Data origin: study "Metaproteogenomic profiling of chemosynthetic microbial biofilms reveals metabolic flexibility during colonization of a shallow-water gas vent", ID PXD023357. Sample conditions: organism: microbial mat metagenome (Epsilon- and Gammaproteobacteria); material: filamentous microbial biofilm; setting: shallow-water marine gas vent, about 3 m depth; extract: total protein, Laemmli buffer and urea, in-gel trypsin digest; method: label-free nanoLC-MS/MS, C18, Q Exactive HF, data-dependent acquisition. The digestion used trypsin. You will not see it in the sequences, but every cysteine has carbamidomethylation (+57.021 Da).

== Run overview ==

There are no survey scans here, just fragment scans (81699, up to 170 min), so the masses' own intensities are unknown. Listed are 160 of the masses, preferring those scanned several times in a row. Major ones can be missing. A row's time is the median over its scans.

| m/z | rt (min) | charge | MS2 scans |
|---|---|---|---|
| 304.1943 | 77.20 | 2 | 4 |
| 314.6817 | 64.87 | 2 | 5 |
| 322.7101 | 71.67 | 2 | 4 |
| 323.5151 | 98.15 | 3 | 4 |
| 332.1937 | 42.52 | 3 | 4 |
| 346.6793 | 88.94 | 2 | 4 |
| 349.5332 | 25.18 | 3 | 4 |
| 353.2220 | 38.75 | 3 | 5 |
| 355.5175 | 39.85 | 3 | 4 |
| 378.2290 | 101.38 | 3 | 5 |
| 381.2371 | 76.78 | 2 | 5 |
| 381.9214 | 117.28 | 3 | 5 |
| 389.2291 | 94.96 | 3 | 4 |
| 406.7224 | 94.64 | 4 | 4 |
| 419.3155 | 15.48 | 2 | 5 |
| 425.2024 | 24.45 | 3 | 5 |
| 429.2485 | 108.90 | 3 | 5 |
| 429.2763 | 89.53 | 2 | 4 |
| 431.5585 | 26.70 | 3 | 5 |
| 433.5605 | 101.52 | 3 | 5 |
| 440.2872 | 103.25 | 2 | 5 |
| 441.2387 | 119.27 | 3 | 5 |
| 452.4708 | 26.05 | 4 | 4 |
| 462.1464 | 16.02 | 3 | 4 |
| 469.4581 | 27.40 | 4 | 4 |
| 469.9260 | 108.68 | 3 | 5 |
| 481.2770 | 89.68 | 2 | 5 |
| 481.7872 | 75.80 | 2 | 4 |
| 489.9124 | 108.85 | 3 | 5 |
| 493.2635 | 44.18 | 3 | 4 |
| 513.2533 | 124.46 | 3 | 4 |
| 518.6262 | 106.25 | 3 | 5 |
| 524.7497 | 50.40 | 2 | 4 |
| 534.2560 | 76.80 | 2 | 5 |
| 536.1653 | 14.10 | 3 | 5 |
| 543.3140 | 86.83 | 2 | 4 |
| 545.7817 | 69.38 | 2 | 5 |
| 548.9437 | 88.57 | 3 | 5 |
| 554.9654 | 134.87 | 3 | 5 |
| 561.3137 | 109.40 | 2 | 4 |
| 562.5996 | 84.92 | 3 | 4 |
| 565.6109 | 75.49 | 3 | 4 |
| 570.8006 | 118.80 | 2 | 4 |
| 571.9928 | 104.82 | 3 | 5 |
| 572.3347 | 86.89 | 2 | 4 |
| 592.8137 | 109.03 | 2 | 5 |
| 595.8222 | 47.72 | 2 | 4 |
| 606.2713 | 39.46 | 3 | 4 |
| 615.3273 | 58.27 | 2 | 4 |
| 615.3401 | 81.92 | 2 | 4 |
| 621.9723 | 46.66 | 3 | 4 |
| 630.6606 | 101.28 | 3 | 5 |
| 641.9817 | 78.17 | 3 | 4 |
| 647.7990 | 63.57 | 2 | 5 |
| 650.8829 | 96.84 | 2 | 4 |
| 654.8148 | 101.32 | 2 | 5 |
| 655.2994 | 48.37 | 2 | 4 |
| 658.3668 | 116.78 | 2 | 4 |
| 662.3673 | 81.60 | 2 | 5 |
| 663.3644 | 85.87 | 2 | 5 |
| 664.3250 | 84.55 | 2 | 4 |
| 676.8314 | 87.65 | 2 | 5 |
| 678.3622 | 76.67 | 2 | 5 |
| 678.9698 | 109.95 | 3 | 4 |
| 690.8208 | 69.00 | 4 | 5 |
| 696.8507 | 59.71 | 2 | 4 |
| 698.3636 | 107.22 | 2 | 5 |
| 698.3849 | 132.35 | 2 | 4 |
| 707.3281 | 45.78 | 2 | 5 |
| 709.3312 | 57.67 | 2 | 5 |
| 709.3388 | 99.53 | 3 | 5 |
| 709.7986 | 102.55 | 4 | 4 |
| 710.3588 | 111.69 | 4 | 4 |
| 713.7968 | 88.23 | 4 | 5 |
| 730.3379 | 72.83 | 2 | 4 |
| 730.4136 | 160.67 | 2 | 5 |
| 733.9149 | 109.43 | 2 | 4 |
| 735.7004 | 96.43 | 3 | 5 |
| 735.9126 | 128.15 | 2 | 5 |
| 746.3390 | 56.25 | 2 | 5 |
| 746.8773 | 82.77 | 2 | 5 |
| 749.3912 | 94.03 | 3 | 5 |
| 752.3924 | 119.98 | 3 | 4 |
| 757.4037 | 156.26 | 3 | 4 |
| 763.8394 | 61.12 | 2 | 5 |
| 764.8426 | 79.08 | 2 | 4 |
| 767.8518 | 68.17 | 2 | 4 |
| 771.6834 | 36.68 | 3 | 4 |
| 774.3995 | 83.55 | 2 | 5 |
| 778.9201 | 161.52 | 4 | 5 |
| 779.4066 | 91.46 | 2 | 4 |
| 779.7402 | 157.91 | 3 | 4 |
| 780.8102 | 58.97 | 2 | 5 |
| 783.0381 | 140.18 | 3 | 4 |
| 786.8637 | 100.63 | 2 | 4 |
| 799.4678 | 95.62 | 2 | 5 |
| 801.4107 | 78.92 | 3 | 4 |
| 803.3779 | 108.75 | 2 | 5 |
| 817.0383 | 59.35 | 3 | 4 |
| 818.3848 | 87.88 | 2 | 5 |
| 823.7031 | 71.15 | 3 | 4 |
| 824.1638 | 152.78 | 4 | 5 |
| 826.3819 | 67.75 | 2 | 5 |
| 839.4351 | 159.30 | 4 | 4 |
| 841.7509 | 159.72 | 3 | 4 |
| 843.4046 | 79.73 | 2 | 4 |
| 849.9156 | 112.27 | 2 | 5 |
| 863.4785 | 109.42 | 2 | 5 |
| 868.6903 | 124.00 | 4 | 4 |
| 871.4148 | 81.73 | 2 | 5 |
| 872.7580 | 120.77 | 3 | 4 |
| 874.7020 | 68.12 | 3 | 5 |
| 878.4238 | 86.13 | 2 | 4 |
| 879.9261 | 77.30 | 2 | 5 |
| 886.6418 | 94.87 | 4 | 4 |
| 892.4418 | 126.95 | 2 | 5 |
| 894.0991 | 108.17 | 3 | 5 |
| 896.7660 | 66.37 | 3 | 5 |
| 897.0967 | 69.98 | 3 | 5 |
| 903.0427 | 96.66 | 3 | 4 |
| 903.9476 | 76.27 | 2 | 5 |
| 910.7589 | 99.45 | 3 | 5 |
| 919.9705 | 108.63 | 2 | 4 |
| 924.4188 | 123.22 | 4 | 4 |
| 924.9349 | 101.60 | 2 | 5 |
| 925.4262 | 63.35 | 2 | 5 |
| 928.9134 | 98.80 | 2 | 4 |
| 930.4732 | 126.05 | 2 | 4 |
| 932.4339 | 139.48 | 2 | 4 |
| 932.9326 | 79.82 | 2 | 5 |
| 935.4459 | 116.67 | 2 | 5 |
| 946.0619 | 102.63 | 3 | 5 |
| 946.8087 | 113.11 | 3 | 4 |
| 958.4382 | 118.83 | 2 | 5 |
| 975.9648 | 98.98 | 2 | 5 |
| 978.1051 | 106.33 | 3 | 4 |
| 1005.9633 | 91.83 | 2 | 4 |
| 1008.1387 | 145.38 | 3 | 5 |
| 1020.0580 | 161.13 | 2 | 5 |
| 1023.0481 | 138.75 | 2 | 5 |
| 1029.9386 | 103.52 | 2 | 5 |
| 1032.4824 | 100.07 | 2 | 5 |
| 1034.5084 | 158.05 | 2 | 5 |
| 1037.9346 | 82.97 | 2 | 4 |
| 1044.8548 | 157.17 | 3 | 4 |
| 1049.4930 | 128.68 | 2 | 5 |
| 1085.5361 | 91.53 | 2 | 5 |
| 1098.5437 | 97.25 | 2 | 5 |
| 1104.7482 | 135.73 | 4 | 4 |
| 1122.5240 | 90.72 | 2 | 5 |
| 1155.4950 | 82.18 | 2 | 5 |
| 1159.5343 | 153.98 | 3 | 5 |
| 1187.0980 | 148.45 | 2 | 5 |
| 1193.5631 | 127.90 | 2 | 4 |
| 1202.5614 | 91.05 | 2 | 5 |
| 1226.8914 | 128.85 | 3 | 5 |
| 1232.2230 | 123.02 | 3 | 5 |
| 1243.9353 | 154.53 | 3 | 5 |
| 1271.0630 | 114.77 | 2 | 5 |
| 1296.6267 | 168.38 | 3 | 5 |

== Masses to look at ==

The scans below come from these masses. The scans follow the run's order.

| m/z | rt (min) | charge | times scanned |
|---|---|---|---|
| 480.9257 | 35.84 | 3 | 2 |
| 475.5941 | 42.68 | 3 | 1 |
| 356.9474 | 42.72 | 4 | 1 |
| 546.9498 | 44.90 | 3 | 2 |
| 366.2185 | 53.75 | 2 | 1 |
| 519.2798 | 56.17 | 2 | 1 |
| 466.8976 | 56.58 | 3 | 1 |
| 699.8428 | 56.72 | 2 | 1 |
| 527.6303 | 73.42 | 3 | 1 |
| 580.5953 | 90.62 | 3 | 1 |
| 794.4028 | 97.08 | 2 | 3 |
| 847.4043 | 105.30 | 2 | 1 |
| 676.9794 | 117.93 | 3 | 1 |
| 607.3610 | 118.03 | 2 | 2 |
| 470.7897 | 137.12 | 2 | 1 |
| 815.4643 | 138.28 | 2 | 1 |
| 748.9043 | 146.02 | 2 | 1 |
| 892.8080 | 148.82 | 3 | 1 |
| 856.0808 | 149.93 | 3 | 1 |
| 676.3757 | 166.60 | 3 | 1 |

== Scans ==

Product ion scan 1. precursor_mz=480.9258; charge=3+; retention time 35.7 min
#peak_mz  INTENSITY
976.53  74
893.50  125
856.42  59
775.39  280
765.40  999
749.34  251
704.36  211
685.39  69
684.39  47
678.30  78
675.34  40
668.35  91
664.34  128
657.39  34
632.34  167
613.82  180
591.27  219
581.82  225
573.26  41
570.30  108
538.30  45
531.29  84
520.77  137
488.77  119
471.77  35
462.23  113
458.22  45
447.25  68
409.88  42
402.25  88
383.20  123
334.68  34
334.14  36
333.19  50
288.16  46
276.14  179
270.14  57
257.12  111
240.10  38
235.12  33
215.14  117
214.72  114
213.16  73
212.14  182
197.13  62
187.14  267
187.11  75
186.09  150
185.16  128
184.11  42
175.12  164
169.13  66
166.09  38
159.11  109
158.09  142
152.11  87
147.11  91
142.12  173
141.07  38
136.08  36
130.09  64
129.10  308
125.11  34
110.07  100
Fragment assignments: 175.12 y1 +R; 402.25 y3 +VQ; 531.29 y4 +E; 668.35 y5 +H; 334.68 y5^2+; 765.40 y6 +P; 383.20 y6^2+; 893.50 y7 +K; 447.25 y7^2+; 520.77 y8^2+ +M[+15.9949]; 570.30 y9^2+ +V; 613.82 y10^2+ +S; 664.34 y11^2+ +T; 215.14 b2 +LT; 158.09 y1-NH3; 976.53 y8-CH4SO; 488.77 y8-CH4SO^2+; 538.30 y9-CH4SO^2+; 581.82 y10-CH4SO^2+; 632.34 y11-CH4SO^2+; 197.13 b2-H2O; 187.14 a2; 270.14 internal TSV-H2O; 288.16 internal TSV; 334.14 internal SVM[+15.9949]; 110.07 imm(H)
Best match: LTSVM[+15.9949]KPHEVQR
P(correct): 0.99
Looks chimeric with: VLASEASER (2+), giving 213.16 b2; 462.23 y4; 591.27 y5; 678.30 y6; 749.34 y7

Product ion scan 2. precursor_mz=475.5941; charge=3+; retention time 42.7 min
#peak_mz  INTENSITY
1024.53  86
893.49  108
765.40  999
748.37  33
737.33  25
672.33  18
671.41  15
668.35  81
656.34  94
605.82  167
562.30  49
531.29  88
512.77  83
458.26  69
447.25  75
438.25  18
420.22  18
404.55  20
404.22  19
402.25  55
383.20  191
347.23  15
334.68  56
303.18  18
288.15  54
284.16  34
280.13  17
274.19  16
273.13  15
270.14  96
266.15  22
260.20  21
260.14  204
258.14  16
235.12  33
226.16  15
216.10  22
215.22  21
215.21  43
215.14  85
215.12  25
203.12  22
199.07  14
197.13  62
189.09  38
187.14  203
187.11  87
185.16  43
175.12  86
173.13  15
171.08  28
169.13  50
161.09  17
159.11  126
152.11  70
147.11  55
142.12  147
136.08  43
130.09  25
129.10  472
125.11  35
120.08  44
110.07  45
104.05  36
Relative to scan 1, the neutral mass is about 16.00 Da lighter. The peaks in common include that scan's y3, y4, y5, y5^2+, y6, y6^2+, y7 and y7^2+. Shifted by that mass, divided by the ion's charge: that scan's y8^2+ to 512.77, y9^2+ to 562.30, y10^2+ to 605.82, y11^2+ to 656.34.
Fragment assignments: 175.12 y1 +R; 303.18 y2 +Q; 402.25 y3 +V; 531.29 y4 +E; 266.15 y4^2+; 668.35 y5 +H; 334.68 y5^2+; 765.40 y6 +P; 383.20 y6^2+; 893.49 y7 +K; 447.25 y7^2+; 1024.53 y8 +M; 512.77 y8^2+; 562.30 y9^2+ +V; 605.82 y10^2+ +S; 404.22 y10^3+; 656.34 y11^2+ +T; 215.14 b2 +LT; 748.37 y6-NH3; 438.25 y7-H2O^2+; 197.13 b2-H2O; 284.16 b3-H2O; 187.14 a2; 159.11 internal SV-CO; 161.09 internal TS-CO; 171.08 internal TS-H2O; 187.11 internal SV; 189.09 internal TS; 226.16 internal KP; 235.12 internal PH; 260.14 internal MK; 270.14 internal TSV-H2O; 288.15 internal TSV; 104.05 imm(M); 110.07 imm(H); 404.55 y10^3+ M+1
Best match: LTSVMKPHEVQR
P(correct): 0.99

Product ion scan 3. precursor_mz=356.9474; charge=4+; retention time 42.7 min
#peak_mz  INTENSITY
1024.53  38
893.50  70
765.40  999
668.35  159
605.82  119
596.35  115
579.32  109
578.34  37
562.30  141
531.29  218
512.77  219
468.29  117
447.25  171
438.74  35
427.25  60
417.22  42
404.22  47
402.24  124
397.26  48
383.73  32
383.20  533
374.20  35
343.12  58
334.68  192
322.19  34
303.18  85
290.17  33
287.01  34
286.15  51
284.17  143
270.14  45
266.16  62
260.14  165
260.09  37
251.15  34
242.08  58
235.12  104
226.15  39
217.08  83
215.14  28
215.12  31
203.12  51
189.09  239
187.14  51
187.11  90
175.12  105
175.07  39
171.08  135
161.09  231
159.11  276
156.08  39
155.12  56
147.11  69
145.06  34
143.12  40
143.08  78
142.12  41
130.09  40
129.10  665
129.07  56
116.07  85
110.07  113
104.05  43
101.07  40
Same neutral mass as scan 2, at another charge and at about the same time. Shared peaks include that scan's y6^2+, y7, y7^2+, y8, y8^2+, y9^2+, y10^2+ and y10^3+.
Fragment assignments: 175.12 y1 +R; 303.18 y2 +Q; 402.24 y3 +V; 531.29 y4 +E; 668.35 y5 +H; 334.68 y5^2+; 765.40 y6 +P; 383.20 y6^2+; 893.50 y7 +K; 447.25 y7^2+; 1024.53 y8 +M; 512.77 y8^2+; 562.30 y9^2+ +V; 605.82 y10^2+ +S; 404.22 y10^3+; 215.14 b2 +LT; 286.15 y2-NH3; 374.20 y6-H2O^2+; 438.74 b8-H2O^2+; 187.14 a2; 159.11 internal SV-CO; 161.09 internal TS-CO; 171.08 internal TS-H2O; 187.11 internal SV; 189.09 internal TS; 226.15 internal KP; 235.12 internal PH; 260.14 internal MK; 101.07 imm(Q); 104.05 imm(M); 110.07 imm(H)
Best match: LTSVMKPHEVQR
P(correct): 0.99

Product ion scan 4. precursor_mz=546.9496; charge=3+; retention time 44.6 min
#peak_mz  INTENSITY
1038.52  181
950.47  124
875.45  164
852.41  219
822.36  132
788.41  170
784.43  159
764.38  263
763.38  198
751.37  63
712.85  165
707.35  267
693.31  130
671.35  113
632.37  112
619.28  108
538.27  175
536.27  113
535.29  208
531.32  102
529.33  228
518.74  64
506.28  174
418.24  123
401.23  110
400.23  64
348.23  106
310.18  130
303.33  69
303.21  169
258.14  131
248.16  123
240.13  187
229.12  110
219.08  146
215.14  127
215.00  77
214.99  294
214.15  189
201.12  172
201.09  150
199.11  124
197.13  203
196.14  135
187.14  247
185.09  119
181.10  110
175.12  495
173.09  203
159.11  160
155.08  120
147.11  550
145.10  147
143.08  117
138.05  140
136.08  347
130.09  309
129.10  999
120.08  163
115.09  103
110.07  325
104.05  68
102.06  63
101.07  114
Fragment assignments: 147.11 y1 +K; 303.21 y2 +R; 418.24 y3 +D; 531.32 y4 +I; 632.37 y5 +T; 875.45 y7 +EN; 1038.52 y8 +Y; 712.85 y11^2+ +EEK; 763.38 y12^2+ +T; 215.14 b2 +LT; 764.38 b6; 129.10 y1-H2O; 130.09 y1-NH3; 400.23 y3-H2O; 197.13 b2-H2O; 187.14 a2; 102.06 imm(E); 136.08 imm(Y)
Best match: LTEEKYENTIDRK
P(correct): 0.99

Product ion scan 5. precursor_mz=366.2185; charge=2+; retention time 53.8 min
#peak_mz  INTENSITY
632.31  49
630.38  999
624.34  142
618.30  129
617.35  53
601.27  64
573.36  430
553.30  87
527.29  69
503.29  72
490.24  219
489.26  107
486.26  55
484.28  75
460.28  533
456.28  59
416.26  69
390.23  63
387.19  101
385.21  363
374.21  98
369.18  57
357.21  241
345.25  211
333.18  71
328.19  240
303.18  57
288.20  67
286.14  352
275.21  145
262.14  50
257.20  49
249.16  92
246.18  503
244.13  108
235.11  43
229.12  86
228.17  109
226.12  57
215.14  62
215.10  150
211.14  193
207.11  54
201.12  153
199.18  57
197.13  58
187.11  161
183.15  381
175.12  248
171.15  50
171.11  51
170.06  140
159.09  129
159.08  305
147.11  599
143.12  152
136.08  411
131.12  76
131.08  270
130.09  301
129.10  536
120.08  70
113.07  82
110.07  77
Fragment assignments: 147.11 y1 +K; 246.18 y2 +V; 345.25 y3 +V; 460.28 y4 +D; 573.36 y5 +L; 630.38 y6 +G; 159.08 b2 +TG; 387.19 b4 +LD; 486.26 b5 +V; 129.10 y1-H2O; 130.09 y1-NH3; 228.17 y2-H2O; 369.18 b4-H2O; 131.08 a2; 357.21 parent-H2O^2+; 143.12 internal GL-CO; 171.11 internal GL; 187.11 internal DV-CO; 201.12 internal LD-CO; 215.10 internal DV; 229.12 internal LD; 286.14 internal GLD; 328.19 internal LDV; 385.21 internal GLDV
Best match: TGLDVVK
P(correct): 0.99

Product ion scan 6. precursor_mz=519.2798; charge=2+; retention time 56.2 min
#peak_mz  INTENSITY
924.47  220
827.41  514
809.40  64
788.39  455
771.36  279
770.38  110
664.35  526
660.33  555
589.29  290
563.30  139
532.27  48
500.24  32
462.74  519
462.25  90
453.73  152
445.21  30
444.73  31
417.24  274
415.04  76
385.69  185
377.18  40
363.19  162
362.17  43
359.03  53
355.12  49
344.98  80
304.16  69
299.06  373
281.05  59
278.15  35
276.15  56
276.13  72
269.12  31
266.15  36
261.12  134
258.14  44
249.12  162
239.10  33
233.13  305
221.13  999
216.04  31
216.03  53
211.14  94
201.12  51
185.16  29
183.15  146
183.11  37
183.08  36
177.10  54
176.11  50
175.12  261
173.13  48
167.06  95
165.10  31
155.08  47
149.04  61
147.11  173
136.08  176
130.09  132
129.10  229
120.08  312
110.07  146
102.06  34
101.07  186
Fragment assignments: 147.11 y1 +K; 276.15 y2 +E; 363.19 y3 +S; 462.25 y4 +V; 563.30 y5 +T; 664.35 y6 +T; 827.41 y7 +Y; 924.47 y8 +P; 462.74 y8^2+; 211.14 b2 +LP; 129.10 y1-H2O; 130.09 y1-NH3; 258.14 y2-H2O; 809.40 y7-H2O; 453.73 y8-H2O^2+; 183.15 a2; 362.17 internal PYT; 102.06 imm(E); 136.08 imm(Y)
Best match: LPYTTVSEK
P(correct): 0.99

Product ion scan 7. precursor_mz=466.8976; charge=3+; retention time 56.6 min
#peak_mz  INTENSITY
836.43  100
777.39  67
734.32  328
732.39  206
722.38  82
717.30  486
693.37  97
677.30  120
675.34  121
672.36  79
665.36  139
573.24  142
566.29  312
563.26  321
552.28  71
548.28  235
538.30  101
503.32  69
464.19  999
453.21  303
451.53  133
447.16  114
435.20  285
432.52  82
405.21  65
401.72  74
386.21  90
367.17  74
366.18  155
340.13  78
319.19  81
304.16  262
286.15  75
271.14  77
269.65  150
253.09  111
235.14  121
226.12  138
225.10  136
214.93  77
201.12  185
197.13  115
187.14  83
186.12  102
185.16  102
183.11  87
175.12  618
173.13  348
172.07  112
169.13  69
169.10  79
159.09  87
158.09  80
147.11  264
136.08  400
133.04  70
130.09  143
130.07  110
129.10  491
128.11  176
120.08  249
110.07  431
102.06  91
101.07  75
Fragment assignments: 175.12 y1 +R; 304.16 y2 +E; 464.19 y3 +C; 563.26 y4 +V; 677.30 y5 +N; 734.32 y6 +G; 366.18 b3 +IDH; 453.21 b4 +S; 566.29 b5 +L; 665.36 b6 +V; 722.38 b7 +G; 836.43 b8 +N; 158.09 y1-NH3; 286.15 y2-H2O; 447.16 y3-NH3; 717.30 y6-NH3; 435.20 b4-H2O; 548.28 b5-H2O; 201.12 a2; 538.30 a5; 172.07 internal GN; 225.10 internal HS; 253.09 internal DH; 271.14 internal VGN; 340.13 internal DHS; 102.06 imm(E); 110.07 imm(H); 133.04 imm(C(cam))
Best match: IDHSLVGNVCER
P(correct): 0.99

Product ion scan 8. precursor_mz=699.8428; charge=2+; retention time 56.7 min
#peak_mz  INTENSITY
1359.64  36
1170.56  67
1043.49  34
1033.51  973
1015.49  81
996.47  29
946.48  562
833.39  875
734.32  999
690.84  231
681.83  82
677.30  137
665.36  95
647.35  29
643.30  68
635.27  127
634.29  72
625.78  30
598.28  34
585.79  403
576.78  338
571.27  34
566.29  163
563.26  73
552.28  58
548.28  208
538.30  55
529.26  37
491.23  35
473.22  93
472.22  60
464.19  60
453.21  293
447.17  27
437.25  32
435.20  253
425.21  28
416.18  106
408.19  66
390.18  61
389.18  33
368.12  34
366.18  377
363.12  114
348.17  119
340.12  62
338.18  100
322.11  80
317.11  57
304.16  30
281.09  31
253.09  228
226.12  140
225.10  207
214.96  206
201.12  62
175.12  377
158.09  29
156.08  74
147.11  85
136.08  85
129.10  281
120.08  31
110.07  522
The same neutral mass as scan 7, in a different charge state and at about the same time. Recurring here: that scan's b5, b6, y1, y2, y3, y4, y5 and y6.
Fragment assignments: 175.12 y1 +R; 304.16 y2 +E; 464.19 y3 +C; 563.26 y4 +V; 677.30 y5 +N; 734.32 y6 +G; 833.39 y7 +V; 946.48 y8 +L; 1033.51 y9 +S; 1170.56 y10 +H; 585.79 y10^2+; 643.30 y11^2+ +D; 366.18 b3 +IDH; 453.21 b4 +S; 566.29 b5 +L; 665.36 b6 +V; 158.09 y1-NH3; 447.17 y3-NH3; 1015.49 y9-H2O; 576.78 y10-H2O^2+; 634.29 y11-H2O^2+; 348.17 b3-H2O; 435.20 b4-H2O; 548.28 b5-H2O; 647.35 b6-H2O; 201.12 a2; 338.18 a3; 425.21 a4; 538.30 a5; 690.84 parent-H2O^2+; 225.10 internal HS; 253.09 internal DH; 322.11 internal DHS-H2O; 340.12 internal DHS; 437.25 internal HSLV; 110.07 imm(H)
Best match: IDHSLVGNVCER
P(correct): 0.99

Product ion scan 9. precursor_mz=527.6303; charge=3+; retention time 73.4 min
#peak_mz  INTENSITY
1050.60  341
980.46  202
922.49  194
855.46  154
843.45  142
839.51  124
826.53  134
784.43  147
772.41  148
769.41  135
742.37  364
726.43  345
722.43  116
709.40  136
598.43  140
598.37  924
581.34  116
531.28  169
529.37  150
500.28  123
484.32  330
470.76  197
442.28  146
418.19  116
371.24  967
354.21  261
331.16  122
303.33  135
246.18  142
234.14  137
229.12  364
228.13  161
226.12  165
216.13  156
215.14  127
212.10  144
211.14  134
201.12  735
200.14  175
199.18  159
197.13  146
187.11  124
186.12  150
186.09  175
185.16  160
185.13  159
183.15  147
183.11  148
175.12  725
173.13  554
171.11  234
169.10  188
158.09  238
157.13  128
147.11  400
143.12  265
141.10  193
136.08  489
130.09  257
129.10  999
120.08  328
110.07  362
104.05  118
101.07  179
Fragment assignments: 175.12 y1 +R; 371.24 y3 +PV; 186.12 y3^2+; 484.32 y4 +I; 598.37 y5 +N; 726.43 y6 +Q; 839.51 y7 +L; 1050.60 y9 +PN; 201.12 b2 +LS; 531.28 b5 +SKD; 742.37 b7 +PN; 855.46 b8 +L; 158.09 y1-NH3; 354.21 y3-NH3; 581.34 y5-NH3; 709.40 y6-NH3; 183.11 b2-H2O; 173.13 a2; 183.15 internal IP-CO; 197.13 internal PV; 200.14 internal NL-CO; 211.14 internal IP; 212.10 internal PN; 216.13 internal SK; 228.13 internal NL; 331.16 internal SKD; 418.19 internal SSKD; 101.07 imm(Q)
Best match: LSSKDPNLQNIPVR
P(correct): 0.99

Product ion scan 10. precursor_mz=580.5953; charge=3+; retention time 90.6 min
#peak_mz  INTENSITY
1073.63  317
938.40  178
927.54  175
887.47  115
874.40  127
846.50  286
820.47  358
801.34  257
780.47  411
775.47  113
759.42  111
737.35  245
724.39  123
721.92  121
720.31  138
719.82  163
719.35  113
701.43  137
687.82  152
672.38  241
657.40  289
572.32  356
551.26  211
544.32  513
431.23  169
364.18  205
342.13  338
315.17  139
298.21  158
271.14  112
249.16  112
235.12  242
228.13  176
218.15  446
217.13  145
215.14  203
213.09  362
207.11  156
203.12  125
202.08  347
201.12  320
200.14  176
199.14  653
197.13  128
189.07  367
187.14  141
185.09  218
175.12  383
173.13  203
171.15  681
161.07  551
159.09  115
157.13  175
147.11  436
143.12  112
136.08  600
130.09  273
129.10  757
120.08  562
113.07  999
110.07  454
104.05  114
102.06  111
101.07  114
Fragment assignments: 147.11 y1 +K; 218.15 y2 +A; 801.34 y7; 938.40 y8 +H; 719.82 y13^2+; 189.07 b2 +GM; 129.10 y1-H2O; 130.09 y1-NH3; 200.14 y2-H2O; 201.12 y2-NH3; 315.17 y3-H2O; 737.35 y7-CH4SO; 874.40 y8-CH4SO; 687.82 y13-CH4SO^2+; 161.07 a2; 104.05 imm(M); 110.07 imm(H); 120.08 imm(F)
Best match: GMLSNLDAHSSFM[+15.9949]DAK
P(correct): 0.90

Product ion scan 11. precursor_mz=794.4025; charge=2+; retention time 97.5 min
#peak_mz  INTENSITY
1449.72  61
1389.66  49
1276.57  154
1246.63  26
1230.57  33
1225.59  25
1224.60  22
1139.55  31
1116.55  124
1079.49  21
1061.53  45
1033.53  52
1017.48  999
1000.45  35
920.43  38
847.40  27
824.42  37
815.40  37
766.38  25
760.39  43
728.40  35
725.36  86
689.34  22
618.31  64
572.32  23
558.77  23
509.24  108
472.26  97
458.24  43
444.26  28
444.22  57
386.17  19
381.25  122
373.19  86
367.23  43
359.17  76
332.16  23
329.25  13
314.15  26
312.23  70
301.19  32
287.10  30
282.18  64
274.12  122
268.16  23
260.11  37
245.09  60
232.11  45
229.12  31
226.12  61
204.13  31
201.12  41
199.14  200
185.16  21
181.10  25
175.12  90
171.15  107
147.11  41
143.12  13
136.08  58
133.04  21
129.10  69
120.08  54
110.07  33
Fragment assignments: 175.12 y1 +R; 760.39 y7; 920.43 y8 +C; 1017.48 y9 +P; 509.24 y9^2+; 1116.55 y10 +V; 558.77 y10^2+; 1276.57 y11 +C; 1389.66 y12 +I; 199.14 b2 +VV; 312.23 b3 +I; 472.26 b4 +C; 1000.45 y9-NH3; 171.15 a2; 444.26 a4; 201.12 internal VE-CO; 229.12 internal VE; 232.11 internal CV-CO; 260.11 internal CV; 274.12 internal IC; 373.19 internal VIC; 133.04 imm(C(cam))
Best match: VVICVPCGATQVER
P(correct): 0.99

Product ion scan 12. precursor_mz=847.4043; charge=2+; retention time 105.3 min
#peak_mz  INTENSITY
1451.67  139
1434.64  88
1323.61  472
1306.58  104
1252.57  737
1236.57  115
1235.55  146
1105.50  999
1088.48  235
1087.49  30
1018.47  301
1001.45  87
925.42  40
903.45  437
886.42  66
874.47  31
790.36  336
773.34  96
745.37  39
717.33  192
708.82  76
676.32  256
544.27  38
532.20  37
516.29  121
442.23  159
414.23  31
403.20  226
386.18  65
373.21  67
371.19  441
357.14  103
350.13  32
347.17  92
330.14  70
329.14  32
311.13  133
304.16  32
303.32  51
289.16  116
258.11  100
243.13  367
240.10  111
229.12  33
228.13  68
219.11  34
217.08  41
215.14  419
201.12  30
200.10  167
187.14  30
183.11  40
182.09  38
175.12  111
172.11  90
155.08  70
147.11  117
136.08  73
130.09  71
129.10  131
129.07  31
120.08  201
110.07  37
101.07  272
Fragment assignments: 289.16 y2 +RN; 403.20 y3 +N; 516.29 y4 +L; 790.36 y6 +NC; 903.45 y7 +L; 1105.50 y9 +SD; 1252.57 y10 +F; 1323.61 y11 +A; 1451.67 y12 +Q; 243.13 b2 +LE; 371.19 b3 +Q; 442.23 b4 +A; 386.18 y3-NH3; 1087.49 y9-H2O; 1088.48 y9-NH3; 1235.55 y10-NH3; 1306.58 y11-NH3; 1434.64 y12-NH3; 717.33 y12-H2O^2+; 1001.45 b9-NH3; 215.14 a2; 414.23 a4; 172.11 internal QA-CO; 200.10 internal QA; 201.12 internal DL-CO; 219.11 internal AF; 228.13 internal LN; 229.12 internal DL; 240.10 internal EQ-H2O; 258.11 internal EQ; 311.13 internal EQA-H2O; 329.14 internal EQA; 347.17 internal QAF; 350.13 internal FSD; 101.07 imm(Q); 120.08 imm(F)
Best match: LEQAFSDLNCLNRN
P(correct): 0.99

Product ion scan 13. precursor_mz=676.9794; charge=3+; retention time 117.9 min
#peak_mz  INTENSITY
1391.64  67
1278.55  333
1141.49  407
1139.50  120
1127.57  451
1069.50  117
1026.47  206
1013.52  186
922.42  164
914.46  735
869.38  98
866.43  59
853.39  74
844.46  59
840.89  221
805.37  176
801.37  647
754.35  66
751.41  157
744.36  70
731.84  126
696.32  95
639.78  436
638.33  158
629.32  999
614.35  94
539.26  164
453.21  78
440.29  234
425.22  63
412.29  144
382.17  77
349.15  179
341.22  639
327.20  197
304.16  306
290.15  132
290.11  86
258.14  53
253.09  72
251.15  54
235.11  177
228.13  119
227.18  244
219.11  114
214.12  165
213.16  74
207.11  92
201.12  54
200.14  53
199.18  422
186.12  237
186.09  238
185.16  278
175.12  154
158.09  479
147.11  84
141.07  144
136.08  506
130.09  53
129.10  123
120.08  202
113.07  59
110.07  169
Fragment assignments: 175.12 y1 +R; 425.22 y3 +YS; 539.26 y4 +N; 638.33 y5 +V; 751.41 y6 +I; 866.43 y7 +D; 1026.47 y8 +C; 1141.49 y9 +D; 1278.55 y10 +H; 639.78 y10^2+; 1391.64 y11 +L; 696.32 y11^2+; 731.84 y12^2+ +A; 805.37 y13^2+ +F; 840.89 y14^2+ +A; 922.42 y15^2+ +Y; 186.09 b2 +NA; 349.15 b3 +Y; 158.09 a2; 290.15 internal AFA; 327.20 internal IVN; 382.17 internal YAF; 453.21 internal AYAF; 110.07 imm(H); 120.08 imm(F); 136.08 imm(Y)
Best match: NAYAFALHDCDIVNYSR
P(correct): 0.99

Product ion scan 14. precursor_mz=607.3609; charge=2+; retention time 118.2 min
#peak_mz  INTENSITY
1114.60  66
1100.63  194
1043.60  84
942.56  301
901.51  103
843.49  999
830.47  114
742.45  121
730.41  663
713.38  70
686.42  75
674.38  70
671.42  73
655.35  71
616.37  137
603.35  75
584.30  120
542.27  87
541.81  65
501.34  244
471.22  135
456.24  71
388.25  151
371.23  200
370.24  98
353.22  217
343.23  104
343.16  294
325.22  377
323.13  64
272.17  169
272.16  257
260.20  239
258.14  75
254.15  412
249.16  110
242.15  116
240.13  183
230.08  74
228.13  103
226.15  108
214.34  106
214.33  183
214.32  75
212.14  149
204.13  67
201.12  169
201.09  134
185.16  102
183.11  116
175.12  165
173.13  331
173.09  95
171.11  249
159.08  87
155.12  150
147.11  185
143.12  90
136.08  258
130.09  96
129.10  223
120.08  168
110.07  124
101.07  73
Fragment assignments: 147.11 y1 +K; 260.20 y2 +L; 388.25 y3 +Q; 501.34 y4 +L; 616.37 y5 +D; 730.41 y6 +N; 843.49 y7 +I; 942.56 y8 +V; 1043.60 y9 +T; 1100.63 y10 +G; 171.11 b2 +LG; 272.16 b3 +T; 371.23 b4 +V; 713.38 b7 +IND; 129.10 y1-H2O; 130.09 y1-NH3; 370.24 y3-H2O; 541.81 y10-H2O^2+; 254.15 b3-H2O; 353.22 b4-H2O; 143.12 a2; 343.23 a4; 159.08 internal GT; 173.13 internal TV-CO; 183.11 internal TV-H2O; 201.12 internal TV; 228.13 internal IN; 230.08 internal ND; 240.13 internal GTV-H2O; 242.15 internal LQ; 258.14 internal GTV; 343.16 internal IND; 456.24 internal INDL; 471.22 internal NDLQ; 101.07 imm(Q)
Best match: LGTVINDLQLK
P(correct): 0.99

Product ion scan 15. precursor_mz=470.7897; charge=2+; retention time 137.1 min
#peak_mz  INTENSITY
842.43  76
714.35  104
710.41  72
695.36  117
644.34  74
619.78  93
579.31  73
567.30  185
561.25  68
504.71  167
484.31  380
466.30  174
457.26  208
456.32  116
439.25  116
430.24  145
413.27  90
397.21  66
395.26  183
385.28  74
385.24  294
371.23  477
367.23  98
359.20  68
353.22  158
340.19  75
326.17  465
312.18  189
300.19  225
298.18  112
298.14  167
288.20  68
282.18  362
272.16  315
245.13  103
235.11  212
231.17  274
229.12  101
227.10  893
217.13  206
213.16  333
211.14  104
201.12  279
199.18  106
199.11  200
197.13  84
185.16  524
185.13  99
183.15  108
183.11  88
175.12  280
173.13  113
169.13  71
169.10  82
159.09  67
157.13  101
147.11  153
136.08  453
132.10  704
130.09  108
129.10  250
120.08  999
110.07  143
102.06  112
Fragment assignments: 132.10 y1 +L; 231.17 y2 +V; 457.26 y4 +PE; 213.16 b2 +IV; 300.19 b3 +S; 413.27 b4 +L; 484.31 b5 +A; 710.41 b7 +PE; 439.25 y4-H2O; 282.18 b3-H2O; 395.26 b4-H2O; 466.30 b5-H2O; 185.16 a2; 385.28 a4; 456.32 a5; 272.16 internal SLA; 298.14 internal APE; 326.17 internal PEV; 371.23 internal VSLA; 397.21 internal APEV; 102.06 imm(E)
Best match: IVSLAPEVL
P(correct): 0.90

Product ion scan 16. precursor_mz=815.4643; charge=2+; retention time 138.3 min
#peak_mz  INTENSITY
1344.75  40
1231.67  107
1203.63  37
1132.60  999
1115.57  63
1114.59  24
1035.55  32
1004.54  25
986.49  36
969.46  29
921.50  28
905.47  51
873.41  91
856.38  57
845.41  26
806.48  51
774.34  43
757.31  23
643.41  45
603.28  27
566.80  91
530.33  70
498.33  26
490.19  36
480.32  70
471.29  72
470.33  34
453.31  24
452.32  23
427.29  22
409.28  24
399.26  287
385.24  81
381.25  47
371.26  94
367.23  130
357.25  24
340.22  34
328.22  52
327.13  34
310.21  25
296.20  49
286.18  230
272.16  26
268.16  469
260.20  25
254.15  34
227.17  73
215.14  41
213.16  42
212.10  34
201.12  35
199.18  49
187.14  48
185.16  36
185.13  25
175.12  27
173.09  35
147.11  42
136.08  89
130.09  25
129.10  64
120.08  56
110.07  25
Fragment assignments: 147.11 y1 +K; 260.20 y2 +I; 530.33 y5 +GNV; 643.41 y6 +L; 806.48 y7 +Y; 921.50 y8 +D; 1035.55 y9 +N; 1132.60 y10 +P; 566.80 y10^2+; 1231.67 y11 +V; 1344.75 y12 +L; 173.09 b2 +AT; 286.18 b3 +I; 399.26 b4 +L; 498.33 b5 +V; 129.10 y1-H2O; 130.09 y1-NH3; 1114.59 y10-H2O; 1115.57 y10-NH3; 268.16 b3-H2O; 381.25 b4-H2O; 480.32 b5-H2O; 371.26 a4; 470.33 a5; 185.16 internal LV-CO; 187.14 internal TI-CO; 199.18 internal IL-CO; 212.10 internal PN; 213.16 internal LV; 215.14 internal TI; 227.17 internal IL; 310.21 internal LVP; 327.13 internal PND; 328.22 internal TIL; 427.29 internal TILV; 490.19 internal PNDY; 603.28 internal PNDYL; 136.08 imm(Y)
Best match: ATILVPNDYLGNVIK
P(correct): 0.99

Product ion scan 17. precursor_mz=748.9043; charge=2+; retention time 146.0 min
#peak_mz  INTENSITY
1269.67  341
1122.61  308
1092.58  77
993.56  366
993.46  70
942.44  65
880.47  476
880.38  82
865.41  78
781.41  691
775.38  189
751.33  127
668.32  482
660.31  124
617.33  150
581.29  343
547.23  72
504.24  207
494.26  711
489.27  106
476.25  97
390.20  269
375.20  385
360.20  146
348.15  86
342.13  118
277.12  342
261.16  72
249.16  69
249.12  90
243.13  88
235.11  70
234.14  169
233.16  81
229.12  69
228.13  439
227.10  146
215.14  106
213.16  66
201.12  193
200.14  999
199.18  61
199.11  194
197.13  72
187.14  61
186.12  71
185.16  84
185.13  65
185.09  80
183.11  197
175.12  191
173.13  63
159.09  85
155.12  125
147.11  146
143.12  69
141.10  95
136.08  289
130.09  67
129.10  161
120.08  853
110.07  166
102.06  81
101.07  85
Fragment assignments: 147.11 y1 +K; 234.14 y2 +S; 494.26 y4 +PY; 581.29 y5 +S; 668.32 y6 +S; 781.41 y7 +I; 880.47 y8 +V; 993.56 y9 +L; 1122.61 y10 +E; 1269.67 y11 +F; 228.13 b2 +NL; 375.20 b3 +F; 504.24 b4 +E; 617.33 b5 +L; 129.10 y1-H2O; 130.09 y1-NH3; 476.25 y4-H2O; 200.14 a2; 173.13 internal IS-CO; 183.11 internal IS-H2O; 185.09 internal SP; 185.16 internal LV-CO; 201.12 internal IS; 213.16 internal LV; 215.14 internal EL-CO; 233.16 internal LF-CO; 243.13 internal EL; 249.12 internal FE-CO; 261.16 internal LF; 277.12 internal FE; 348.15 internal SPY; 390.20 internal LFE; 489.27 internal FELV; 102.06 imm(E); 120.08 imm(F); 136.08 imm(Y)
Best match: NLFELVISSPYSK
P(correct): 0.99

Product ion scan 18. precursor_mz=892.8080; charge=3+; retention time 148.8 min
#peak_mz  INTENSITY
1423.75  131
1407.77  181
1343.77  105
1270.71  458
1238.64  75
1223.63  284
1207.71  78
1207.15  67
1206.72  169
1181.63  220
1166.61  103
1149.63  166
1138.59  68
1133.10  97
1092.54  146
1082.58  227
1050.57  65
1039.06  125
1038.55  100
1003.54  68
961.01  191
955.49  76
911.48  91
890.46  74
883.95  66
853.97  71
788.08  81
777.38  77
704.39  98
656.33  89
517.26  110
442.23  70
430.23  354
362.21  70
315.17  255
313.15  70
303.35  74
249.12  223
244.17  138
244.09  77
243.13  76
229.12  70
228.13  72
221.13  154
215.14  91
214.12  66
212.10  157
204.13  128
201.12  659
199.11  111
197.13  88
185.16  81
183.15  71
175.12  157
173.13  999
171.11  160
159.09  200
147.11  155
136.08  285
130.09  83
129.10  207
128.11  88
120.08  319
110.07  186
Fragment assignments: 147.11 y1 +K; 204.13 y2 +G; 430.23 y4 +PE; 517.26 y5 +S; 777.38 y7 +M[+15.9949]L; 890.46 y8 +I; 1003.54 y9 +L; 1270.71 y12 +PAV; 1407.77 y13 +H; 704.39 y13^2+; 853.97 y15^2+ +WI; 911.48 y16^2+ +D; 961.01 y17^2+ +V; 1039.06 y19^2+ +GV; 1082.58 y20^2+ +S; 1133.10 y21^2+ +T; 1181.63 y22^2+ +P; 788.08 y22^3+; 1238.64 y23^2+ +N; 201.12 b2 +TV; 315.17 b3 +N; 129.10 y1-H2O; 130.09 y1-NH3; 1343.77 y13-CH4SO; 1050.57 y20-CH4SO^2+; 1149.63 y22-CH4SO^2+; 173.13 a2; 171.11 internal AV; 199.11 internal PT; 212.10 internal NP; 214.12 internal VN; 313.15 internal NPT; 442.23 internal PTSGV; 110.07 imm(H); 159.09 imm(W)
Best match: TVNPTSGVVDWIHPAVLIM[+15.9949]LSPEGK
P(correct): 0.99

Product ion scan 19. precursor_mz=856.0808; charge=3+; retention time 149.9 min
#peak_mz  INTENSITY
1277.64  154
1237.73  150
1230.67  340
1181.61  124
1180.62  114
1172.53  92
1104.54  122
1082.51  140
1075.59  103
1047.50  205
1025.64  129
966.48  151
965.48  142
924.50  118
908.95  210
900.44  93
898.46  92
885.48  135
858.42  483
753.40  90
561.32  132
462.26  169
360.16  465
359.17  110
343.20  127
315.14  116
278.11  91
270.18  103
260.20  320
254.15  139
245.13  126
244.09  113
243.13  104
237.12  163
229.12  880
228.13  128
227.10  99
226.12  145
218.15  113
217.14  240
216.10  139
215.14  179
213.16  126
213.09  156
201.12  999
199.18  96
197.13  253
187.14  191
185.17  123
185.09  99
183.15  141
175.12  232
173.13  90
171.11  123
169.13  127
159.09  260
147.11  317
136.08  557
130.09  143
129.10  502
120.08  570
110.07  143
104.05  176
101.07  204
Fragment assignments: nothing assigned
Best match: unknown

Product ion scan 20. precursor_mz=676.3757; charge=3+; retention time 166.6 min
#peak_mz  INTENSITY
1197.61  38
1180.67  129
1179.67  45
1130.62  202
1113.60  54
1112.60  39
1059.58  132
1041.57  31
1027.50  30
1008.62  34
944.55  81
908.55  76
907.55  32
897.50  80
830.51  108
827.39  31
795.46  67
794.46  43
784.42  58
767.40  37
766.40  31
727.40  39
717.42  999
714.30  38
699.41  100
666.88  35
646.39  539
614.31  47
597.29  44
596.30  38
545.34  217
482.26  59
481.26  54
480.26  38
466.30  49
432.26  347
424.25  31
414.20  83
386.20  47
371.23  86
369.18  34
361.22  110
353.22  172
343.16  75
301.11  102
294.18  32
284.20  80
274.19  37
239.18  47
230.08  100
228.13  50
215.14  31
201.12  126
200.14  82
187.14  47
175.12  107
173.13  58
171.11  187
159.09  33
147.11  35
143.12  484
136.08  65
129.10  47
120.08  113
Fragment assignments: 175.12 y1 +R; 274.19 y2 +V; 361.22 y3 +S; 432.26 y4 +A; 545.34 y5 +I; 646.39 y6 +T; 717.42 y7 +A; 830.51 y8 +I; 944.55 y9 +N; 1059.58 y10 +D; 1130.62 y11 +A; 371.23 b4; 784.42 b8; 897.50 b9 +I; 1197.61 b12 +ADN; 699.41 y7-H2O; 1041.57 y10-H2O; 1112.60 y11-H2O; 1113.60 y11-NH3; 353.22 b4-H2O; 466.30 b5-H2O; 766.40 b8-H2O; 767.40 b8-NH3; 129.10 a2; 187.14 internal IT-CO; 200.14 internal NI-CO; 215.14 internal IT; 228.13 internal NI; 230.08 internal DN; 301.11 internal ADN; 343.16 internal DNI; 414.20 internal LADN
Best match: GVITLADNIADNIATIASVR
P(correct): 0.98

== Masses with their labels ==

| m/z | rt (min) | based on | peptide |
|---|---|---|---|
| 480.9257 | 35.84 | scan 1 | LTSVM[+15.9949]KPHEVQR |
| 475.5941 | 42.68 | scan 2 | LTSVMKPHEVQR |
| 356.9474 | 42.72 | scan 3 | LTSVMKPHEVQR |
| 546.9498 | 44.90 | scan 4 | LTEEKYENTIDRK |
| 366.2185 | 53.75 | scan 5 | TGLDVVK |
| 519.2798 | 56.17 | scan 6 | LPYTTVSEK |
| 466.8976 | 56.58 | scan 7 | IDHSLVGNVCER |
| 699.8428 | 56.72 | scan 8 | IDHSLVGNVCER |
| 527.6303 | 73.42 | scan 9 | LSSKDPNLQNIPVR |
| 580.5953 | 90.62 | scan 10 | GMLSNLDAHSSFM[+15.9949]DAK |
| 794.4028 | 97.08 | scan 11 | VVICVPCGATQVER |
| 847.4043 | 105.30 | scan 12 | LEQAFSDLNCLNRN |
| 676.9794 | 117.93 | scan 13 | NAYAFALHDCDIVNYSR |
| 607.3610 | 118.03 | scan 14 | LGTVINDLQLK |
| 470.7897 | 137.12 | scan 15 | IVSLAPEVL |
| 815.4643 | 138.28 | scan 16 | ATILVPNDYLGNVIK |
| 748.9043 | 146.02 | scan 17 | NLFELVISSPYSK |
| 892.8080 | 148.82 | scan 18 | TVNPTSGVVDWIHPAVLIM[+15.9949]LSPEGK |
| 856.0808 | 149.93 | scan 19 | no label |
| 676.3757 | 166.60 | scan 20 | GVITLADNIADNIATIASVR |